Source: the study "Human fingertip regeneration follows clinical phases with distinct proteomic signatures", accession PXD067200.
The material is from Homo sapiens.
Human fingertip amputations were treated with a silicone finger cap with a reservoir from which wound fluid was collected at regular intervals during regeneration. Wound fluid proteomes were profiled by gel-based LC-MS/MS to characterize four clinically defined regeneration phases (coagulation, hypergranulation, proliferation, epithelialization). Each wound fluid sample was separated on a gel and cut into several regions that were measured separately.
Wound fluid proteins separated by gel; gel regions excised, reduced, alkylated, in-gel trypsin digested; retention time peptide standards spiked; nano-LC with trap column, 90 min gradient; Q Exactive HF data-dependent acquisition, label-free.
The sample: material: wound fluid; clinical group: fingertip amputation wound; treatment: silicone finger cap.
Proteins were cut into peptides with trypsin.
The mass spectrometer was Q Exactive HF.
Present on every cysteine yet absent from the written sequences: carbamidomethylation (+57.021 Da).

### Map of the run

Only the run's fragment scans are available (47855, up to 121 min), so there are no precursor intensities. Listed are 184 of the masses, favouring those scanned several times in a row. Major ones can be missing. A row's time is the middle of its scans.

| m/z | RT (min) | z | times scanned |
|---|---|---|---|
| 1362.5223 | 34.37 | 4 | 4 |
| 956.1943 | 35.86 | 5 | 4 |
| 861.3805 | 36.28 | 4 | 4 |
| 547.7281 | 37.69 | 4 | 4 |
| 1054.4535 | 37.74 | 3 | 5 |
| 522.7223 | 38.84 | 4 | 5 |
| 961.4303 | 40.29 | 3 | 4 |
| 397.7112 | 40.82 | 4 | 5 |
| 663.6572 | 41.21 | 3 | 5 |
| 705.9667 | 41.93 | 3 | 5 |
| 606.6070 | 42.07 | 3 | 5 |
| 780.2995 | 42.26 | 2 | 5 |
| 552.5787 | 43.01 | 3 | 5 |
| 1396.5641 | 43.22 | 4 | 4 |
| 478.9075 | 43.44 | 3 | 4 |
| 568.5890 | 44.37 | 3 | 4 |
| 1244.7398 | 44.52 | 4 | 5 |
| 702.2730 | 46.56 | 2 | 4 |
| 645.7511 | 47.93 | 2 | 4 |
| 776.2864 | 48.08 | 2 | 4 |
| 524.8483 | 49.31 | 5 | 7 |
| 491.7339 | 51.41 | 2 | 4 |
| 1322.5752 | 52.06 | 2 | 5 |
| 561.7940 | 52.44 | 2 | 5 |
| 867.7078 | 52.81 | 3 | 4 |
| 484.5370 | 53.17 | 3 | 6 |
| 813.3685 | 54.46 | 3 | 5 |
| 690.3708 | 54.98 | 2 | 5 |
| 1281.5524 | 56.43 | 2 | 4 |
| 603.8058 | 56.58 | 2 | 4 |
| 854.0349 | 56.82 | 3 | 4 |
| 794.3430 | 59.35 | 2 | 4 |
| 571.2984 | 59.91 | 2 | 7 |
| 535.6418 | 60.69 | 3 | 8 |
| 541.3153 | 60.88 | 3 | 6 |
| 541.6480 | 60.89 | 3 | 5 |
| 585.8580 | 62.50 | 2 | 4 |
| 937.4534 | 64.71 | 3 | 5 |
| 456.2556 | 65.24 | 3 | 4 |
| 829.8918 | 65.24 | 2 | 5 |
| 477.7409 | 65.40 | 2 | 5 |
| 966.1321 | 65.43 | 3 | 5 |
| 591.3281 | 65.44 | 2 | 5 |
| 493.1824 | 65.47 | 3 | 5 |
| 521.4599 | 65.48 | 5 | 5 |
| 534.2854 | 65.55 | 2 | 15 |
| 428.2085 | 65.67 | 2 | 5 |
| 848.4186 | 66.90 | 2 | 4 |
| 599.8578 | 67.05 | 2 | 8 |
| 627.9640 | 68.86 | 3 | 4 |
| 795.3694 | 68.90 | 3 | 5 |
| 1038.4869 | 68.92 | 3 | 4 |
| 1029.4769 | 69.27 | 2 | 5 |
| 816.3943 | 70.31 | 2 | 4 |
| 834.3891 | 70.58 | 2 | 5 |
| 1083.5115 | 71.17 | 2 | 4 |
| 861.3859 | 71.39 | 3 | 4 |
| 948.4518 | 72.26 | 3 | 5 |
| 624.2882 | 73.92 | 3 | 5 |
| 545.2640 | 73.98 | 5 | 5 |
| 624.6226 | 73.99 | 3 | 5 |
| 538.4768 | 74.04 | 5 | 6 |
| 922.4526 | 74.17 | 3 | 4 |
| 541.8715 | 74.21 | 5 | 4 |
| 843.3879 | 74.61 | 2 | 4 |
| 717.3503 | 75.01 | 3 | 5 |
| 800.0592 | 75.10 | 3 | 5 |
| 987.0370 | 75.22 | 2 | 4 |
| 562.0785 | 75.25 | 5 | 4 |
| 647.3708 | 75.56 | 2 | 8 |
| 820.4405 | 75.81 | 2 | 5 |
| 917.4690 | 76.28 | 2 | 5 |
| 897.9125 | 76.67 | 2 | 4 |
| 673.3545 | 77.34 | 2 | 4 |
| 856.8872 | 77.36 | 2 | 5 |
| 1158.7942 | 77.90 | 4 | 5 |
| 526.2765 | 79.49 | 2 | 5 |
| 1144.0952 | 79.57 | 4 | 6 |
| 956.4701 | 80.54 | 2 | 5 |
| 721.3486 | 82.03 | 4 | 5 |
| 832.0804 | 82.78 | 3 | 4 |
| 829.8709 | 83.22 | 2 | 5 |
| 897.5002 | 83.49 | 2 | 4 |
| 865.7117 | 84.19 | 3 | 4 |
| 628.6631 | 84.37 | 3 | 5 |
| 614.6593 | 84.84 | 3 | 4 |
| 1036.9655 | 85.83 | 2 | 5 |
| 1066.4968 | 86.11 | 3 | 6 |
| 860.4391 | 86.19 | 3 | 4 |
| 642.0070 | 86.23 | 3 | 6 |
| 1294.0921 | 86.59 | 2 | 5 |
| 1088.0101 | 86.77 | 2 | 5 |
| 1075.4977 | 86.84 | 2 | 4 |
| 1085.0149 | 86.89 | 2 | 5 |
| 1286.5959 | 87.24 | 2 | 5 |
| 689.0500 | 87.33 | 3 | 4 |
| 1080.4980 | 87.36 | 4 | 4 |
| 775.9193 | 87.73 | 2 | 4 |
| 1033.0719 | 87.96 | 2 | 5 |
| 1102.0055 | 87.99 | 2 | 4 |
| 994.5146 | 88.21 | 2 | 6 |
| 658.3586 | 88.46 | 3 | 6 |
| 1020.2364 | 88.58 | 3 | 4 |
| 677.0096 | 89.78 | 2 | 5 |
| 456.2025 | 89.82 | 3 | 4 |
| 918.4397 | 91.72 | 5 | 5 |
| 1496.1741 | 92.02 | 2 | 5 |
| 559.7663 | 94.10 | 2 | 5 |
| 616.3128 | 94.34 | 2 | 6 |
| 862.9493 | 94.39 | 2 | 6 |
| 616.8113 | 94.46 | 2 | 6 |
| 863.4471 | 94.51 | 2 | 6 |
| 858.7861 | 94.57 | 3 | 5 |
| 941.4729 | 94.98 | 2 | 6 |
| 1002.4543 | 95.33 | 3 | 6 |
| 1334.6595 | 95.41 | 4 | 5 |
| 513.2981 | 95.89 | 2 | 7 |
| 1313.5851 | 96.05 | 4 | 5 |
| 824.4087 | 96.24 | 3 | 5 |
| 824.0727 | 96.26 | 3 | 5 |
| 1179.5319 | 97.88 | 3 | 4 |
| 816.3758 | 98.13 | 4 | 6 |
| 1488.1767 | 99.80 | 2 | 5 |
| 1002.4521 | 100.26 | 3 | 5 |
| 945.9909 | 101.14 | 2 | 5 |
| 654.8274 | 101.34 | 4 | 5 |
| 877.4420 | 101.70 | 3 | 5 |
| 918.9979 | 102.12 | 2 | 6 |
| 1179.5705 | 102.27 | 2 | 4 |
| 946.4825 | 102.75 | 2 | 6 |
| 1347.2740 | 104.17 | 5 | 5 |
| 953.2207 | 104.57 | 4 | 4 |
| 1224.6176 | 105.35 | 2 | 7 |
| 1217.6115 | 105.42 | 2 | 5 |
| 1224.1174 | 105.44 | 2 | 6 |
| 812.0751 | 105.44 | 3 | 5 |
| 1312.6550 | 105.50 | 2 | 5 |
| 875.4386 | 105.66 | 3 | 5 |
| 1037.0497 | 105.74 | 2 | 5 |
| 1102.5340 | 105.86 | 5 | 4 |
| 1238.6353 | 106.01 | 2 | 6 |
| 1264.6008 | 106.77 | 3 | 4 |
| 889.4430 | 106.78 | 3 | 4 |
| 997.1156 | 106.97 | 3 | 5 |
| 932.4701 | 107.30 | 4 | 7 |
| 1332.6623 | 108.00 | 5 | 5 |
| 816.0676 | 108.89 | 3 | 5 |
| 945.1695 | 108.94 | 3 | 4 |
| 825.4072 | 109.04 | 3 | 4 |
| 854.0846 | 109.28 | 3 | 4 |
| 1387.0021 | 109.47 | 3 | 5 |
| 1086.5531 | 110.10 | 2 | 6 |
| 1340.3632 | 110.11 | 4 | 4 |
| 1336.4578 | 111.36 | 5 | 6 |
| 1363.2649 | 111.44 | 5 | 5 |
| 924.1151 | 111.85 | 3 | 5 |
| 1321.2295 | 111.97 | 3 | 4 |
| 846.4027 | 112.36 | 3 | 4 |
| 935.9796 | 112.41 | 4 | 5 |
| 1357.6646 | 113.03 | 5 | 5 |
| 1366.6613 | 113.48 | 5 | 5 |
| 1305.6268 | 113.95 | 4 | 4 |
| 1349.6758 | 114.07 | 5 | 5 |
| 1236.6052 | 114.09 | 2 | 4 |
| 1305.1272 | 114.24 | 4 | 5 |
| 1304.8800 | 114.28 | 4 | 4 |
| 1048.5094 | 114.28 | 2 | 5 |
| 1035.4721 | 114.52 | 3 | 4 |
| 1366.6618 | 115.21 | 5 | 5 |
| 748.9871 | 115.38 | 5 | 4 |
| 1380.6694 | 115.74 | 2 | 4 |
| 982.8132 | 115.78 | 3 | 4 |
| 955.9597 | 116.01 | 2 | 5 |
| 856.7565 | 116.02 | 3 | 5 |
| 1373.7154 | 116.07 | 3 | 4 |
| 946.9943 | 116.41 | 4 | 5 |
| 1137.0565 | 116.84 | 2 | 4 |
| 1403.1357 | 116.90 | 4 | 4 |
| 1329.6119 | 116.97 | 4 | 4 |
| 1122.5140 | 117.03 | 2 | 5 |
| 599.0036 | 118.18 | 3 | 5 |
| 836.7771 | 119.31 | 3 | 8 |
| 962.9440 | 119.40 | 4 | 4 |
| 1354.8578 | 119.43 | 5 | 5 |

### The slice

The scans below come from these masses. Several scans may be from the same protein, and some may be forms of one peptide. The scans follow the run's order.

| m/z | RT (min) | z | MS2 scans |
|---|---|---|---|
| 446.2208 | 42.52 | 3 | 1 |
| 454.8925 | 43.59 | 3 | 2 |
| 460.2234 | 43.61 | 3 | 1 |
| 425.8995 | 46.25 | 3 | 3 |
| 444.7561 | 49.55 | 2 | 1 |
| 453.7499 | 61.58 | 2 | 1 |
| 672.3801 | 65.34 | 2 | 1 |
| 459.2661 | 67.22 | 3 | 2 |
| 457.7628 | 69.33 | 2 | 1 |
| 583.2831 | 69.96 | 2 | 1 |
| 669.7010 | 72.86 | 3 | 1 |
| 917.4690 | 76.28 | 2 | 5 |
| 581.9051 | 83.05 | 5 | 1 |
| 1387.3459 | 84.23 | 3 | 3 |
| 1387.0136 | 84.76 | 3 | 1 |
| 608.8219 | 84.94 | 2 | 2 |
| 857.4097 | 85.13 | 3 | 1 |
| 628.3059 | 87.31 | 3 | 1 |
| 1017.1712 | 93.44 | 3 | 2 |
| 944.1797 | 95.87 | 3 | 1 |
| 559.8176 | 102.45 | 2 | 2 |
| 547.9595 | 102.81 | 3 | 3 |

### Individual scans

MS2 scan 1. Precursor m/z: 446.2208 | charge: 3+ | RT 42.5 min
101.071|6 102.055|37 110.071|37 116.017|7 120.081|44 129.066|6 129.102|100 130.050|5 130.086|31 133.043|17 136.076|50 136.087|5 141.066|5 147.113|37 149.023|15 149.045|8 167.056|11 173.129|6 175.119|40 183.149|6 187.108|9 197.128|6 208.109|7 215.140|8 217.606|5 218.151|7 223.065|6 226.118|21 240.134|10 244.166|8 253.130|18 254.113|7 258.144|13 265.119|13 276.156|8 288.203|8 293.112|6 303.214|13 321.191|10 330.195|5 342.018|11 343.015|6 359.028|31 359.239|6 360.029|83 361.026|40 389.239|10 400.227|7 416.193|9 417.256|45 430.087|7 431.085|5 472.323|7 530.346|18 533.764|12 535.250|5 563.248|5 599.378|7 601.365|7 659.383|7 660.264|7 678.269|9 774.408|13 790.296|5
Proposed sequence: KHHCDLEELR
P(correct): 0.90
Close rivals: nothing close
Source protein: SKI/DACH domain-containing protein 1 (SKIDA1, Q1XH10)
Identified fragments: imm E = 102.055, imm H = 110.071, imm C(cam) = 133.043, y1 = 175.119, y2 = 288.203, y5-H2O^2 = 321.191, y5^2 = 330.195, b4 = 563.248, y5 = 659.383, b5-H2O = 660.264, b5 = 678.269, y6 = 774.408

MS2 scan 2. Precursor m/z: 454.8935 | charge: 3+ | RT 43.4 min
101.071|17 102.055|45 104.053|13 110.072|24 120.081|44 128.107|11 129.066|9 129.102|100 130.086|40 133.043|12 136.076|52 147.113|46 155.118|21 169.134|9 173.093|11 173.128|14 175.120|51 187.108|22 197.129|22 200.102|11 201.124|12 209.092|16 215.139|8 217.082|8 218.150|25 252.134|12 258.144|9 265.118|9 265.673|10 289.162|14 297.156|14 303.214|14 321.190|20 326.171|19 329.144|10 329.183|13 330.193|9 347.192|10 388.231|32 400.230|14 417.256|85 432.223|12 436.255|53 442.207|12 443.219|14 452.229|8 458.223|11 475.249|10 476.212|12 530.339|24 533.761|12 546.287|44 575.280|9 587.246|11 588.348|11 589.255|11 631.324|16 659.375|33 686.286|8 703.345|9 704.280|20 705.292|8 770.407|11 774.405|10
Proposed sequence: no reliable match

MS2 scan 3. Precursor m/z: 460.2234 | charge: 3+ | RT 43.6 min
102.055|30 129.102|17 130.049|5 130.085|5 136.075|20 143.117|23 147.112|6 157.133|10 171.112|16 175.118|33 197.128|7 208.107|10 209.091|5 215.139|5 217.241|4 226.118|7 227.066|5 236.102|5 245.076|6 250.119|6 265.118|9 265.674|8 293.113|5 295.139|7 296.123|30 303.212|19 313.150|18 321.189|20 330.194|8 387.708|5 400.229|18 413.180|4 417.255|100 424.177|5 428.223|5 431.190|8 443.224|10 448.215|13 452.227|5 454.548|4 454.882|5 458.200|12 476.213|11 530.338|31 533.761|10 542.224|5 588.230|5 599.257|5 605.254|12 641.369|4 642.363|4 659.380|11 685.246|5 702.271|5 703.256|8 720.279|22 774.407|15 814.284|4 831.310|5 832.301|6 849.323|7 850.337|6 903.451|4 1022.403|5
Proposed sequence: no peptide assigned

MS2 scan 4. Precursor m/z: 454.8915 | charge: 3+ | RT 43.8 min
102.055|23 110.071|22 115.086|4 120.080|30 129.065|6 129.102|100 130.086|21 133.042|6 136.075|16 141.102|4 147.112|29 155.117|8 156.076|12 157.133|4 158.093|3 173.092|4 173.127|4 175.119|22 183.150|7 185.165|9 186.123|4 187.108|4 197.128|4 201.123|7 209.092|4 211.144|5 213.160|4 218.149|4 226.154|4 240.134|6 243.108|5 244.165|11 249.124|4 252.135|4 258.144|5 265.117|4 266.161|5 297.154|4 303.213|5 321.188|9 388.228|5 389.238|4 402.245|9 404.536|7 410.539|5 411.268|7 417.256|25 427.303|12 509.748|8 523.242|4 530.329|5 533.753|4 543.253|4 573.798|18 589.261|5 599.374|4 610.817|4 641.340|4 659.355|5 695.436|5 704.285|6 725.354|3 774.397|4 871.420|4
Proposed sequence: none found

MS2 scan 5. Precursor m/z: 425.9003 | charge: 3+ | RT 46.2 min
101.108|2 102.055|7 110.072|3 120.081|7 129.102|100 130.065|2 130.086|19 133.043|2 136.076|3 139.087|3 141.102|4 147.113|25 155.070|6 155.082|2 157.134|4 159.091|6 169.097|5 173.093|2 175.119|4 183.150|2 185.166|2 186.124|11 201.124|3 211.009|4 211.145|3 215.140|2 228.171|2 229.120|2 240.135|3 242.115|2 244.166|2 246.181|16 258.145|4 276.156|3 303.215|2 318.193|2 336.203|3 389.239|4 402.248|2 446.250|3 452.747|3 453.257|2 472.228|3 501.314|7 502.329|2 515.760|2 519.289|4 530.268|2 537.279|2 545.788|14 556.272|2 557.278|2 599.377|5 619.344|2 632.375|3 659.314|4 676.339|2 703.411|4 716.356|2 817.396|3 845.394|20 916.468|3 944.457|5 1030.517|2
Proposed sequence: GKWERPFEVK
P(correct): 0.99
Close rivals: nothing close
Source protein: Alpha-1-antitrypsin (SERPINA1, P01009)
Identified fragments: imm K = 101.108, imm E = 102.055, imm F = 120.081, y1-H2O = 129.102, y1-NH3 = 130.086, y1 = 147.113, imm W = 159.091, b2-NH3 = 169.097, b2 = 186.124, y2-H2O = 228.171, y2 = 246.181, y7^2 = 452.747, int(WER) = 472.228, b8^2 = 515.760, y8-NH3^2 = 537.279, y8^2 = 545.788, y5 = 619.344, b8 = 1030.517
Likely interfering peptide: HVVPNEVVVQR/3 at m/z 425.91, with y1 = 175.119, b3 = 336.203, y3 = 402.248, y4 = 501.314, b6 = 676.339

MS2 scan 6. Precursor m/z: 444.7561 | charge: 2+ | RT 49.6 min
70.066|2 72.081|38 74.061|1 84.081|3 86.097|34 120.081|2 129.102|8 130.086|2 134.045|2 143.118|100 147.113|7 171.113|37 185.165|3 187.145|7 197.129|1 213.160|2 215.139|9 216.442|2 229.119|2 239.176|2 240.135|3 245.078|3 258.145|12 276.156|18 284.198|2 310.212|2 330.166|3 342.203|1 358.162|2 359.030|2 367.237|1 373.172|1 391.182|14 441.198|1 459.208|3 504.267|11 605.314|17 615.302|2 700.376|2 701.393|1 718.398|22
Proposed sequence: AVLTIDEK
P(correct): 0.99
Close rivals: nothing close
Source protein: Alpha-1-antitrypsin (SERPINA1, P01009) (or a close relative)
Identified fragments: imm V = 72.081, imm T = 74.061, imm K-NH3 = 84.081, imm L/I = 86.097, y1-H2O = 129.102, y1-NH3 = 130.086, a2 = 143.118, y1 = 147.113, b2 = 171.113, int(VL-CO) = 185.165, int(LT-CO) = 187.145, int(LT-H2O) = 197.129, int(VL) = 213.160, int(LT) = 215.139, int(ID) = 229.119, int(DE) = 245.078, y2-H2O = 258.145, y2 = 276.156, b3 = 284.198, int(TID) = 330.166, int(IDE) = 358.162, b4-H2O = 367.237, y3-H2O = 373.172, y3 = 391.182, int(TIDE) = 459.208, y4 = 504.267, y5 = 605.314, y6 = 718.398

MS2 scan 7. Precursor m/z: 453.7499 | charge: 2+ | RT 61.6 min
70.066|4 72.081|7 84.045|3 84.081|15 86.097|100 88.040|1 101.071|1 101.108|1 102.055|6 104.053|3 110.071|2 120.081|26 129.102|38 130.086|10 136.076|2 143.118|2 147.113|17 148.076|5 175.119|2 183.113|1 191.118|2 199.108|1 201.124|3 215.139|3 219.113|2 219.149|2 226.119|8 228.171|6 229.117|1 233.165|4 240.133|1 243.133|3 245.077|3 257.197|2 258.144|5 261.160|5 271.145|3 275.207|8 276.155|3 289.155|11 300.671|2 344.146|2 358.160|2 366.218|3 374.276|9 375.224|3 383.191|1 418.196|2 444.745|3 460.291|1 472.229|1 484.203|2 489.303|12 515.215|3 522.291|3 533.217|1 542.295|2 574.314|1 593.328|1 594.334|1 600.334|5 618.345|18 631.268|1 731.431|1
Proposed sequence: [+27.9949]-FLEDVKK
P(correct): 0.85
Close rivals: nothing close
Source protein: Alpha-1-antitrypsin (SERPINA1, P01009)
Identified fragments: imm V = 72.081, imm E-H2O = 84.045, imm K-NH3 = 84.081, imm L/I = 86.097, imm D = 88.040, imm K = 101.108, imm E = 102.055, imm F = 120.081, y1-H2O = 129.102, y1-NH3 = 130.086, y1 = 147.113, a1 = 148.076, int(LE-CO) = 215.139, int(VK) = 228.171, int(LE) = 243.133, int(ED) = 245.077, y2-H2O = 257.197, a2 = 261.160, b2-H2O = 271.145, y2 = 275.207, b2 = 289.155, y5-H2O^2 = 300.671, int(EDV) = 344.146, int(LED) = 358.160, y6^2 = 366.218, y3 = 374.276, b3 = 418.196, prec-H2O^2 = 444.745, y4 = 489.303, b4-H2O = 515.215, y5-H2O = 600.334, y5 = 618.345, y6 = 731.431

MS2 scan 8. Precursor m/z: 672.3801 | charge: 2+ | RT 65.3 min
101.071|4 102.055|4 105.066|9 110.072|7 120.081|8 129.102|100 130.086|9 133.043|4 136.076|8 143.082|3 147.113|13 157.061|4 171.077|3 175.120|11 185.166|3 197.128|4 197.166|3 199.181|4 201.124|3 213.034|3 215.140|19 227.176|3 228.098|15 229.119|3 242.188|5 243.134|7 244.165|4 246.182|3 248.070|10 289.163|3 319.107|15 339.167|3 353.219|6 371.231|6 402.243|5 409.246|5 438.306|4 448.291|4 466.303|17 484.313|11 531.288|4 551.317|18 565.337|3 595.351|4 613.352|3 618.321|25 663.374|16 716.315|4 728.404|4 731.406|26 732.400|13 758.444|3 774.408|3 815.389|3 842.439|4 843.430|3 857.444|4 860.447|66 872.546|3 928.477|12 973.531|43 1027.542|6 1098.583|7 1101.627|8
Proposed sequence: EIKIEISELNR
P(correct): 0.99
Close rivals: nothing close
Source protein: Keratin, type II cytoskeletal 2 epidermal (KRT2, P35908) (or a close relative)
Identified fragments: a1 = 102.055, y1 = 175.120, int(IS) = 201.124, a2 = 215.140, int(IK) = 242.188, b2 = 243.134, y2 = 289.163, b3-H2O = 353.219, b3 = 371.231, y3 = 402.243, b4-H2O = 466.303, b4 = 484.313, y4 = 531.288, y9^2 = 551.317, b5-H2O = 595.351, b5 = 613.352, y5 = 618.321, prec-H2O^2 = 663.374, y6 = 731.406, y7-H2O = 842.439, y7 = 860.447, y8 = 973.531, y9 = 1101.627
Likely interfering peptide: SCAVAEYGVYVK/2 at m/z 673.33, with y1 = 147.113, y2 = 246.182, b2 = 248.070, b3 = 319.107, y3 = 409.246, y5 = 565.337, y7 = 857.444, y8 = 928.477, y9 = 1027.542, y10 = 1098.583

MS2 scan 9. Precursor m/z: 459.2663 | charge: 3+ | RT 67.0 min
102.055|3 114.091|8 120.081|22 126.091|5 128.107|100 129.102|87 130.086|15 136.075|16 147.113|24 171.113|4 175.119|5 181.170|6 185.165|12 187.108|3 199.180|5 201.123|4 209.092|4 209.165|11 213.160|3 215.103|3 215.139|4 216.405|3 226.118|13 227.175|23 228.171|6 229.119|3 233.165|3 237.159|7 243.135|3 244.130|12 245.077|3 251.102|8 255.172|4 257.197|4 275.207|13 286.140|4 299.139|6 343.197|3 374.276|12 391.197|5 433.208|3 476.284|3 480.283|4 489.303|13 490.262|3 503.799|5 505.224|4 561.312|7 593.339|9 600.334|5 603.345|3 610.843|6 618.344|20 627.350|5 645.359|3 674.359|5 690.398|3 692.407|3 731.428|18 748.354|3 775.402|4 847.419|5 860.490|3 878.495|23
Relative to scan 7, this peptide measures about 469.29 Da heavier. The peaks in common include scan 7's y1, y2, y3, y4, y5 and y6.
Proposed sequence: [+42.0106]-LVDKFLEDVKK
P(correct): 0.90
Close rivals: nothing close
Source protein: Alpha-1-antitrypsin (SERPINA1, P01009)
Identified fragments: imm E = 102.055, imm F = 120.081, a1 = 128.107, y1-H2O = 129.102, y1-NH3 = 130.086, y1 = 147.113, int(VD-CO) = 187.108, int(VD) = 215.103, int(LE-CO) = 215.139, a2 = 227.175, int(VK) = 228.171, b2-H2O = 237.159, int(LE) = 243.135, int(DK) = 244.130, int(ED) = 245.077, b2 = 255.172, y2-H2O = 257.197, y2 = 275.207, int(VDK) = 343.197, y3 = 374.276, int(DKF) = 391.197, b4-H2O = 480.283, y4 = 489.303, int(VDKF) = 490.262, y8^2 = 503.799, y9^2 = 561.312, y5-H2O = 600.334, y10^2 = 610.843, y5 = 618.344, b5-H2O = 627.350, b5 = 645.359, y6 = 731.428, y7-H2O = 860.490, y7 = 878.495

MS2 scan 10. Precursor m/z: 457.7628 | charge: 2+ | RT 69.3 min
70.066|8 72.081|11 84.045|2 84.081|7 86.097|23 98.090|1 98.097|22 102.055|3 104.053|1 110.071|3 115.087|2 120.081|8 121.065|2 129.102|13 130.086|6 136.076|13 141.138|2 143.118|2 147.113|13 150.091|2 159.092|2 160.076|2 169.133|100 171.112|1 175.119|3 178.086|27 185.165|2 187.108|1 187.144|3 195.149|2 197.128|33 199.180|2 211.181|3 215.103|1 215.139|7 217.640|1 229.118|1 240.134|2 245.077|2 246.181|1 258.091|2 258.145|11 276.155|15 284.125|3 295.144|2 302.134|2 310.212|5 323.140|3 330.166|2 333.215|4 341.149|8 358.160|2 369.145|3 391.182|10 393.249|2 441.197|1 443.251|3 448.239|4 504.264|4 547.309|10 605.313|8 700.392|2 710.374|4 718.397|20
Against scan 6, the neutral mass is about 26.01 Da heavier. The peaks in common include scan 6's y1, y2, y3, y4, y5 and y6. Moved by the same mass: that scan's b2 to 197.128, b3 to 310.212.
Proposed sequence: [+26.0157]-AVLTIDEK
P(correct): 0.85
Close rivals: nothing close
Source protein: Alpha-1-antitrypsin (SERPINA1, P01009) (or a close relative)
Identified fragments: a1 = 70.066, imm V = 72.081, imm E-H2O = 84.045, imm K-NH3 = 84.081, imm L/I = 86.097, imm E = 102.055, y1-H2O = 129.102, y1-NH3 = 130.086, y1 = 147.113, a2 = 169.133, int(LT-CO) = 187.144, b2 = 197.128, int(LT) = 215.139, int(ID) = 229.118, int(DE) = 245.077, y2-H2O = 258.145, y2 = 276.155, b3 = 310.212, int(TID) = 330.166, int(IDE) = 358.160, y3 = 391.182, b4-H2O = 393.249, int(LTID) = 443.251, y4 = 504.264, y5 = 605.313, y6-H2O = 700.392, y6 = 718.397

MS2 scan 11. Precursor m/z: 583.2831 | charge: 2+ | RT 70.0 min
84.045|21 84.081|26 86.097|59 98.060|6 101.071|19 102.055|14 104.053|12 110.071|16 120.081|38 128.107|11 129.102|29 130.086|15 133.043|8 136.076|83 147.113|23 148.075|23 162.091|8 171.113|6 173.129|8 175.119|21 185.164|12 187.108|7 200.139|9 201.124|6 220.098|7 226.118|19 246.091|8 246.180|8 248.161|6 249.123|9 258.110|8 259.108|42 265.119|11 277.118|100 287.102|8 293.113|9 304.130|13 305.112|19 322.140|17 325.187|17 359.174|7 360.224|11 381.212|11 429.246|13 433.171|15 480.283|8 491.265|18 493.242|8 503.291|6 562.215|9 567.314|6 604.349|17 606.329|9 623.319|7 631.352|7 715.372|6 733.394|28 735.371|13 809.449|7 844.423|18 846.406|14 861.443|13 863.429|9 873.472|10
Proposed sequence: [+26.0157]-DYQELMNVK
P(correct): 0.85
Close rivals: nothing close
Source protein: Keratin, type II cytoskeletal 2 epidermal (KRT2, P35908) (or a close relative)
Identified fragments: imm E-H2O = 84.045, imm K-NH3 = 84.081, imm L/I = 86.097, imm Q = 101.071, imm E = 102.055, imm M = 104.053, y1-H2O = 129.102, y1-NH3 = 130.086, imm Y = 136.076, y1 = 147.113, int(MN) = 246.091, y2 = 246.180, int(QE) = 258.110, a2 = 277.118, b2-H2O = 287.102, b2 = 305.112, int(LMN) = 359.174, y3 = 360.224, b3 = 433.171, y4 = 491.265, b4 = 562.215, y5 = 604.349, y6-H2O = 715.372, y6 = 733.394, y7-NH3 = 844.423, y7 = 861.443

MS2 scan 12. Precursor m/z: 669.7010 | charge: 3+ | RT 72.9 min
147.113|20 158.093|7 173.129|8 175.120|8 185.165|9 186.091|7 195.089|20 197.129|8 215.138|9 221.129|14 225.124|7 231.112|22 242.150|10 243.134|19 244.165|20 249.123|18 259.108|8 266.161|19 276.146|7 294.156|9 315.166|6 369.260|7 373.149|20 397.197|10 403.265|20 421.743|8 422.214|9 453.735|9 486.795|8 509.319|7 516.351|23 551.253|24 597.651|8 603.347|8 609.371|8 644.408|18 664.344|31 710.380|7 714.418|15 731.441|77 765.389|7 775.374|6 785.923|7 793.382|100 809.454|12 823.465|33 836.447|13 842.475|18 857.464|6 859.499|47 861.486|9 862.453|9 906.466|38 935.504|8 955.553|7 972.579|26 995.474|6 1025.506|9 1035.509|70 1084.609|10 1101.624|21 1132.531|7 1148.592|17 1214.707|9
Proposed sequence: unknown

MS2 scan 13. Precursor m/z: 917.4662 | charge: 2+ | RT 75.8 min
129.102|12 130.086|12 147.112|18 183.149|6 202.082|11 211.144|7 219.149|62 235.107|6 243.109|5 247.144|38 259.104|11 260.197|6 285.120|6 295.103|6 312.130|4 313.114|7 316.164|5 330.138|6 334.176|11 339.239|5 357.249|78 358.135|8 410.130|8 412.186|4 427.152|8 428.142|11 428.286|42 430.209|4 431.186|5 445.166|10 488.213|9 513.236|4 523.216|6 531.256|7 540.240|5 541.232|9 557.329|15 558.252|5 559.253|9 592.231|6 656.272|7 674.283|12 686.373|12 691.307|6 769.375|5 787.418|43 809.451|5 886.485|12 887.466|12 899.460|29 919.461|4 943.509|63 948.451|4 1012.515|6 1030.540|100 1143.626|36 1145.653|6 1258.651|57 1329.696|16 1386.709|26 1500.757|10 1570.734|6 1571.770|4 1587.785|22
Proposed sequence: VFSNGADLSGVTEEAPLK
P(correct): 0.99
Close rivals: nothing close
Source protein: Alpha-1-antitrypsin (SERPINA1, P01009)
Identified fragments: y1-H2O = 129.102, y1-NH3 = 130.086, y1 = 147.112, int(PL-CO) = 183.149, int(SN) = 202.082, int(PL) = 211.144, a2 = 219.149, int(FS) = 235.107, int(NGA) = 243.109, b2 = 247.144, int(SNG) = 259.104, y2 = 260.197, b3-H2O = 316.164, int(SNGA) = 330.138, b3 = 334.176, y3-H2O = 339.239, y3 = 357.249, int(NGAD) = 358.135, y4 = 428.286, b4-H2O = 430.209, b5-NH3 = 488.213, y5 = 557.329, b6-NH3 = 559.253, b7-NH3 = 674.283, y6 = 686.373, b7 = 691.307, y7 = 787.418, y8 = 886.485, y9 = 943.509, y10 = 1030.540, y11 = 1143.626, y12 = 1258.651, y13 = 1329.696, y14 = 1386.709, y15 = 1500.757, y16 = 1587.785

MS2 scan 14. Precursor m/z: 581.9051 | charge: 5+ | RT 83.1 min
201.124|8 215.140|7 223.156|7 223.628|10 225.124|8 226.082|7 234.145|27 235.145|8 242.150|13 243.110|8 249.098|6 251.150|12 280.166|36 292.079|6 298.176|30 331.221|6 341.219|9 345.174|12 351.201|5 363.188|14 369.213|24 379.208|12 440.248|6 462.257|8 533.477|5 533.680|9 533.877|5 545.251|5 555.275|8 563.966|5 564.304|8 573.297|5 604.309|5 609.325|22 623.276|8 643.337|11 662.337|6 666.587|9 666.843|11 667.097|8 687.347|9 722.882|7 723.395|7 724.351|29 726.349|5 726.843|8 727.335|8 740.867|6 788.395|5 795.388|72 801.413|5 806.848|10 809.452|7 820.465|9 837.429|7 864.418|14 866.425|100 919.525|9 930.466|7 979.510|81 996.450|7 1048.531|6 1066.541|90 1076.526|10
Proposed sequence: unassigned

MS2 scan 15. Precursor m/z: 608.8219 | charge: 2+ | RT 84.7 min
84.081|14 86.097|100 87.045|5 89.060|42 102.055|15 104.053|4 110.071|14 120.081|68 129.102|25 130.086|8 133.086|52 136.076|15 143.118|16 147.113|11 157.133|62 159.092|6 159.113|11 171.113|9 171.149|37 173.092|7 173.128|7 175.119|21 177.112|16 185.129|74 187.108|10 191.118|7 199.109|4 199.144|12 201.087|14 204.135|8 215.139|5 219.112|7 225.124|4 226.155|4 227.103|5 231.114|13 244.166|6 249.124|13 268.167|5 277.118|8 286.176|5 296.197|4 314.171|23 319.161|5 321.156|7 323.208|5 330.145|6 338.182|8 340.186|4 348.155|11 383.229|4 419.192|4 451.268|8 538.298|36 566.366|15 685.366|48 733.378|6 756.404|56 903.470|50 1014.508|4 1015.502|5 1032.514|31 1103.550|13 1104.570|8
Proposed sequence: LAEFAFSLYR
P(correct): 0.99
Close rivals: nothing close
Source protein: Alpha-1-antitrypsin (SERPINA1, P01009)
Identified fragments: imm L/I = 86.097, imm E = 102.055, imm F = 120.081, imm Y = 136.076, a2 = 157.133, int(AE-CO) = 173.092, y1 = 175.119, b2 = 185.129, int(FA-CO) = 191.118, int(AE) = 201.087, int(FA) = 219.112, int(EF-CO) = 249.124, int(EF) = 277.118, a3 = 286.176, b3 = 314.171, y2-NH3 = 321.156, int(AEF-H2O) = 330.145, y2 = 338.182, int(AEF) = 348.155, int(AEFA) = 419.192, y3 = 451.268, y4 = 538.298, y5 = 685.366, y6 = 756.404, y7 = 903.470, y8-H2O = 1014.508, y8 = 1032.514, y9 = 1103.550

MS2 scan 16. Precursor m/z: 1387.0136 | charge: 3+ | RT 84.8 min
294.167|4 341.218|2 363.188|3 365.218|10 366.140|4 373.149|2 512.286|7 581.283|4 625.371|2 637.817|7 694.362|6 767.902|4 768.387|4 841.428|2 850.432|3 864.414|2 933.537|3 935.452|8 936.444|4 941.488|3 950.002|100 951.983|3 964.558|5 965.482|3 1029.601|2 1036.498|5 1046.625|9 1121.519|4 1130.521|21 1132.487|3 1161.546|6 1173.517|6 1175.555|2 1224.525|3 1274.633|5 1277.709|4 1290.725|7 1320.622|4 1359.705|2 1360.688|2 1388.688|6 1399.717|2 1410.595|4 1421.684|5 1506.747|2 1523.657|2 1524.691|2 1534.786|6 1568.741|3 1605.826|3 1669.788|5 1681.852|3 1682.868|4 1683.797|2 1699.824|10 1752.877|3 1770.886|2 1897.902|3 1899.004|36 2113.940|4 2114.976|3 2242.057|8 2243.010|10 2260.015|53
Proposed sequence: VELHSHSEVPFQM[+15.9949]LDGNSGLSSEKISHNPWSLRCHK
P(correct): 0.25
Close rivals: nothing close
Identified fragments: y12^2 = 767.902, b22-H2O^2 = 1175.555, y11 = 1421.684, y12 = 1534.786

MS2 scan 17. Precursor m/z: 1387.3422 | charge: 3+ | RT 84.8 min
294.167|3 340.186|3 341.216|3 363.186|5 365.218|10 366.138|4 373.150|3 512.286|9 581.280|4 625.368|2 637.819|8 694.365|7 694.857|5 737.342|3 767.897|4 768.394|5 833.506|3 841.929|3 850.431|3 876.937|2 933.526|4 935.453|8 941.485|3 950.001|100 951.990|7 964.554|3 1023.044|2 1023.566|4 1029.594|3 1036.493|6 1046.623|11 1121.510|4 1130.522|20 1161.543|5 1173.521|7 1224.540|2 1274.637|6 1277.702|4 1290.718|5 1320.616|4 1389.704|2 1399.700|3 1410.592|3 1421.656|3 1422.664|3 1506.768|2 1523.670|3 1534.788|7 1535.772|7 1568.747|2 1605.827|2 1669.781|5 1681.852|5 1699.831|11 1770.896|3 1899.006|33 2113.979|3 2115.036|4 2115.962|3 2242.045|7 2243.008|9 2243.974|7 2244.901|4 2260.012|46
Proposed sequence: no confident match

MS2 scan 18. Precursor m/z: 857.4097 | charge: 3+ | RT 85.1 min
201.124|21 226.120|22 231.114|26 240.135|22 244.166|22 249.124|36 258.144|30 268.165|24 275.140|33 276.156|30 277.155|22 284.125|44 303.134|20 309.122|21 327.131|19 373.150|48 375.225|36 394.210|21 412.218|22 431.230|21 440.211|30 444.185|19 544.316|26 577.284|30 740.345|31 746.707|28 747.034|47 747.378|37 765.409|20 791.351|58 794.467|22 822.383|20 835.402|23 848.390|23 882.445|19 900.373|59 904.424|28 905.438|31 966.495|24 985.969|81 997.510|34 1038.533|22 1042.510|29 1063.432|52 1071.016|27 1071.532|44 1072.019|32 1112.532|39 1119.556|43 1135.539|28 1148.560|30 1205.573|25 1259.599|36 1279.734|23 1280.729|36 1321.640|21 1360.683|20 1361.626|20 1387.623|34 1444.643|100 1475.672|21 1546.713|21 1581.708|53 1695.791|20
Proposed sequence: none found

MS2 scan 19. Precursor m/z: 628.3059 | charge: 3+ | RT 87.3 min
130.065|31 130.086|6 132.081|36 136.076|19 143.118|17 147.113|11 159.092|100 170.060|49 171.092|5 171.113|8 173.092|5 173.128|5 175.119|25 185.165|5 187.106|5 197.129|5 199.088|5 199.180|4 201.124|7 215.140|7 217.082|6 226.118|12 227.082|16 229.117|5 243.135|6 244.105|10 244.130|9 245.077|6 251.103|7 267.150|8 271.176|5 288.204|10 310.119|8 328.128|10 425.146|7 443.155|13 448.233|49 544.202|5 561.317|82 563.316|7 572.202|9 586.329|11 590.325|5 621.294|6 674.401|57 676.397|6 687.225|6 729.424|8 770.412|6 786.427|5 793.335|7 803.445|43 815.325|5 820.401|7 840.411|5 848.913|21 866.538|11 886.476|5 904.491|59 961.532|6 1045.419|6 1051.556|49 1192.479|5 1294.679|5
Proposed sequence: WGTDEDKFTEILCLR
P(correct): 0.99
Close rivals: nothing close
Source protein: Annexin A3 (ANXA3, P12429)
Identified fragments: imm W = 159.092, y1 = 175.119, int(EI-CO) = 215.140, int(TD) = 217.082, int(EI) = 243.135, b2 = 244.105, int(DK) = 244.130, int(DE) = 245.077, y2-NH3 = 271.176, y2 = 288.204, y3 = 448.233, y4 = 561.317, y9^2 = 590.325, y5 = 674.401, y6-NH3 = 786.427, y6 = 803.445, b7-NH3 = 815.325, y13^2 = 820.401, y14^2 = 848.913, y7-H2O = 886.476, y7 = 904.491, y8 = 1051.556, b10-NH3 = 1192.479, y10 = 1294.679

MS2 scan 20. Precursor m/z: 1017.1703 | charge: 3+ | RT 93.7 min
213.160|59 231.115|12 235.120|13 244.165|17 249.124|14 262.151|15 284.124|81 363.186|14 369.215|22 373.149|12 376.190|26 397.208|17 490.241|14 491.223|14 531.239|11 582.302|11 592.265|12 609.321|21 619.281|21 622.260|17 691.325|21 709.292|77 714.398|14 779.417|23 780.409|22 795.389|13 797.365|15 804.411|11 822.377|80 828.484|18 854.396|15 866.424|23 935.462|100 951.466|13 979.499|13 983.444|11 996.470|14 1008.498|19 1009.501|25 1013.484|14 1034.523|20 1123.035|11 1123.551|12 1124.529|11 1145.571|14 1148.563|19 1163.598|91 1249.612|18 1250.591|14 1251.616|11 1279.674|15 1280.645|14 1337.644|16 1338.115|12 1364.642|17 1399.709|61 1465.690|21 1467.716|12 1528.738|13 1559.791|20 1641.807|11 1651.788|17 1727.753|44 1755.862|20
Proposed sequence: VLYDAEISQIHQSVTDTNVILSMDNSR picked at isotope +1
P(correct): 0.85
Close rivals: nothing close
Source protein: Keratin, type II cytoskeletal 2 epidermal (KRT2, P35908) (or a close relative)
Identified fragments: b2 = 213.160, y2 = 262.151, y3 = 376.190, y4 = 491.223, y5 = 622.260, b6 = 691.325, y6 = 709.292, b7 = 804.411, y7 = 822.377, y8 = 935.462, y9 = 1034.523, y20^2 = 1123.035, y10 = 1148.563, y11 = 1249.612, b11-H2O = 1251.616, y12 = 1364.642, y13 = 1465.690, b13-NH3 = 1467.716, y15 = 1651.788

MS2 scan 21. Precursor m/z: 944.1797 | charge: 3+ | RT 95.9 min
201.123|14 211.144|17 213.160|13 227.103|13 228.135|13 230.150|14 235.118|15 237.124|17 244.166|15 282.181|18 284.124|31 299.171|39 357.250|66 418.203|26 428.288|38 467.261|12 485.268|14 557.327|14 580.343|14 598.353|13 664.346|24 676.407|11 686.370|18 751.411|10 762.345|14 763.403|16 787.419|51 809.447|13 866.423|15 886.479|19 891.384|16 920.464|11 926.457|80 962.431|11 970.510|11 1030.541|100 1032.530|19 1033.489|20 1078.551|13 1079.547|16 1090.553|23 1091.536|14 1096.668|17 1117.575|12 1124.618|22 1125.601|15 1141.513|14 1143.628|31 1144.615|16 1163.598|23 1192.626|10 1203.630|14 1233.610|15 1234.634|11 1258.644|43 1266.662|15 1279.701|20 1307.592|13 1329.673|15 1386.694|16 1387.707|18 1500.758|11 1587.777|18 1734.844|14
Compared with scan 13, the neutral mass is about 996.60 Da heavier. The peaks in common include that scan's y8, y10, y11, y12, y13, y14, y15 and y16.
Proposed sequence: SVLGQLGITKVFSNGADLSGVTEEAPLK
P(correct): 0.98
Close rivals: nothing close
Source protein: Alpha-1-antitrypsin (SERPINA1, P01009)
Identified fragments: int(LS) = 201.123, int(PL) = 211.144, int(VL) = 213.160, int(TK) = 230.150, b3-H2O = 282.181, int(LGQ) = 299.171, y3 = 357.250, y4 = 428.288, b5-H2O = 467.261, b5 = 485.268, y5 = 557.327, b6-H2O = 580.343, b6 = 598.353, y6 = 686.370, b15^2 = 751.411, y7 = 787.419, y8 = 886.479, y10 = 1030.541, b11 = 1096.668, y11-H2O = 1125.601, y11 = 1143.628, y12 = 1258.644, y13 = 1329.673, y14 = 1386.694, y14 isotope = 1387.707, y15 = 1500.758, y16 = 1587.777, y17 = 1734.844

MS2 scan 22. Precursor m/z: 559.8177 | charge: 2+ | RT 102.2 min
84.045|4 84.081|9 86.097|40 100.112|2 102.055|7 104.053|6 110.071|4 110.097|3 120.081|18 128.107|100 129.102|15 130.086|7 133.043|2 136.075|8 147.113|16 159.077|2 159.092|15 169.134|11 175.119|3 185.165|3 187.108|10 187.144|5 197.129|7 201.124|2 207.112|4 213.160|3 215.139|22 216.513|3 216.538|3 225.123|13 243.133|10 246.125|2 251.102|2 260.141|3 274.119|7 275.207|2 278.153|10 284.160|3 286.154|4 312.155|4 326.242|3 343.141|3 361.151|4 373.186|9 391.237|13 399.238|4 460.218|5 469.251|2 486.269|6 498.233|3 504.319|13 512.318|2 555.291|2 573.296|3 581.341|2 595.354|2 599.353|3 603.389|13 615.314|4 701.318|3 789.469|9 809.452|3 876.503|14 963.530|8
Proposed sequence: [+42.0106]-LSSWVLLMK
P(correct): 0.90
Close rivals: nothing close
Source protein: Alpha-1-antitrypsin (SERPINA1, P01009)
Identified fragments: imm K-NH3 = 84.081, imm L/I = 86.097, imm M = 104.053, a1 = 128.107, y1-H2O = 129.102, y1-NH3 = 130.086, y1 = 147.113, imm W = 159.092, int(VL-CO) = 185.165, int(VL) = 213.160, a2 = 215.139, b2-H2O = 225.123, b2 = 243.133, int(SW-CO) = 246.125, y2-H2O = 260.141, int(SW) = 274.119, y2 = 278.153, int(WV) = 286.154, b3-H2O = 312.155, int(VLL) = 326.242, int(SSW-H2O) = 343.141, int(SSW) = 361.151, int(SWV) = 373.186, y3 = 391.237, int(WVL) = 399.238, int(SSWV) = 460.218, int(SWVL) = 486.269, b4-H2O = 498.233, y4 = 504.319, y5 = 603.389, b5 = 615.314, y6 = 789.469, y7 = 876.503, y8 = 963.530

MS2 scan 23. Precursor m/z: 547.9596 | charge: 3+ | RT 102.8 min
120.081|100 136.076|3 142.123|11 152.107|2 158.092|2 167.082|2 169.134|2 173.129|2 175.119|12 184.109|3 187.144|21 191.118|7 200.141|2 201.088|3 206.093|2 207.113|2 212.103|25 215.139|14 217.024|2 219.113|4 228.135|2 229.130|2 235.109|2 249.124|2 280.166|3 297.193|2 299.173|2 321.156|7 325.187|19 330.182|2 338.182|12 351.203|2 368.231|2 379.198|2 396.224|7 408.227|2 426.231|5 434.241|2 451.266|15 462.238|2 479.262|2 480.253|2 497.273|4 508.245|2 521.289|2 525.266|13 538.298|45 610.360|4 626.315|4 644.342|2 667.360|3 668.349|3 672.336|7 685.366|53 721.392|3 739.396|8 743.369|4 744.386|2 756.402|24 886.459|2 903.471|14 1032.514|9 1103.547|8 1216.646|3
Against scan 15, the neutral mass is about 425.23 Da heavier. Recurring here: scan 15's y2, y3, y4, y5, y6, y7, y8 and y9. Moved by the same mass: scan 15's b2 to 610.360 (b6 here), b3 to 739.396 (b7 here).
Proposed sequence: ITPNLAEFAFSLYR
P(correct): 0.99
Close rivals: nothing close
Source protein: Alpha-1-antitrypsin (SERPINA1, P01009)
Identified fragments: imm F = 120.081, imm Y = 136.076, y1-NH3 = 158.092, y1 = 175.119, int(PN-CO) = 184.109, a2 = 187.144, int(FA-CO) = 191.118, int(NL-CO) = 200.141, int(AE) = 201.088, int(FS-CO) = 207.113, int(PN) = 212.103, b2 = 215.139, int(FA) = 219.113, int(NL) = 228.135, int(FS) = 235.109, int(NLA) = 299.173, y2-NH3 = 321.156, int(PNL) = 325.187, y2 = 338.182, int(PNLA) = 396.224, b4-H2O = 408.227, b4 = 426.231, y3-NH3 = 434.241, y3 = 451.266, y8-NH3^2 = 508.245, int(PNLAE) = 525.266, y4 = 538.298, b6 = 610.360, y5-H2O = 667.360, y5-NH3 = 668.349, int(PNLAEF) = 672.336, y5 = 685.366, b7-H2O = 721.392, b7 = 739.396, y6 = 756.402, b8 = 886.459, y7 = 903.471, y8 = 1032.514, y9 = 1103.547, y10 = 1216.646

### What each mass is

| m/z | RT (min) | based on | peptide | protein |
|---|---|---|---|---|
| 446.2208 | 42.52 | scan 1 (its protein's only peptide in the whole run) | KHHCDLEELR | SKIDA1 (rests on one peptide) |
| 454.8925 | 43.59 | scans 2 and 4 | not assigned | - |
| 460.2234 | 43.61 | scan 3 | not assigned | - |
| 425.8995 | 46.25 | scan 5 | GKWERPFEVK | SERPINA1 |
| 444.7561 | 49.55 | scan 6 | AVLTIDEK | SERPINA1 (or a close relative) |
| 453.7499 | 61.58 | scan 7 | [+27.9949]-FLEDVKK | SERPINA1 |
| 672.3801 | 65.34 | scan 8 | EIKIEISELNR | KRT2 (or a close relative) |
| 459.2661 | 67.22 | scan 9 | [+42.0106]-LVDKFLEDVKK | SERPINA1 |
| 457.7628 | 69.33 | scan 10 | [+26.0157]-AVLTIDEK | SERPINA1 (or a close relative) |
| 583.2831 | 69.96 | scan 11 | [+26.0157]-DYQELMNVK | KRT2 (or a close relative) |
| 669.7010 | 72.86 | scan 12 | not assigned | - |
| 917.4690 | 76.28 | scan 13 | VFSNGADLSGVTEEAPLK | SERPINA1 |
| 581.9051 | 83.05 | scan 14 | not assigned | - |
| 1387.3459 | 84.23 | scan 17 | not assigned | - |
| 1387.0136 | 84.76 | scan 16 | VELHSHSEVPFQM[+15.9949]LDGNSGLSSEKISHNPWSLRCHK (only a guess) | - |
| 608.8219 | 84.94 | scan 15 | LAEFAFSLYR | SERPINA1 |
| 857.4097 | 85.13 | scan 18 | not assigned | - |
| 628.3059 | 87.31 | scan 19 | WGTDEDKFTEILCLR | ANXA3 |
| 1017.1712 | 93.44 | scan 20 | VLYDAEISQIHQSVTDTNVILSMDNSR picked at isotope +1 | KRT2 (or a close relative) |
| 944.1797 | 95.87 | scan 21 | SVLGQLGITKVFSNGADLSGVTEEAPLK | SERPINA1 |
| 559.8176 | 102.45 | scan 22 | [+42.0106]-LSSWVLLMK | SERPINA1 |
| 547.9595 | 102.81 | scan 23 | ITPNLAEFAFSLYR | SERPINA1 |

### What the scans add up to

- Scans 5, 6, 7, 9, 10, 13, 15, 21, 22 and 23: 9 peptides of Alpha-1-antitrypsin (SERPINA1, P01009). These scans cover residues 50-63, 150-160, 216-225, 259-267, 325-352 and 360-367 of its 418 residues. 1 of the peptides could also come from a close relative.
- Scans 8, 11 and 20: 3 peptides of Keratin, type II cytoskeletal 2 epidermal (KRT2, P35908). These scans cover residues 315-341, 391-401 and 462-470 of its 639 residues. 1 of the peptides could also come from a close relative.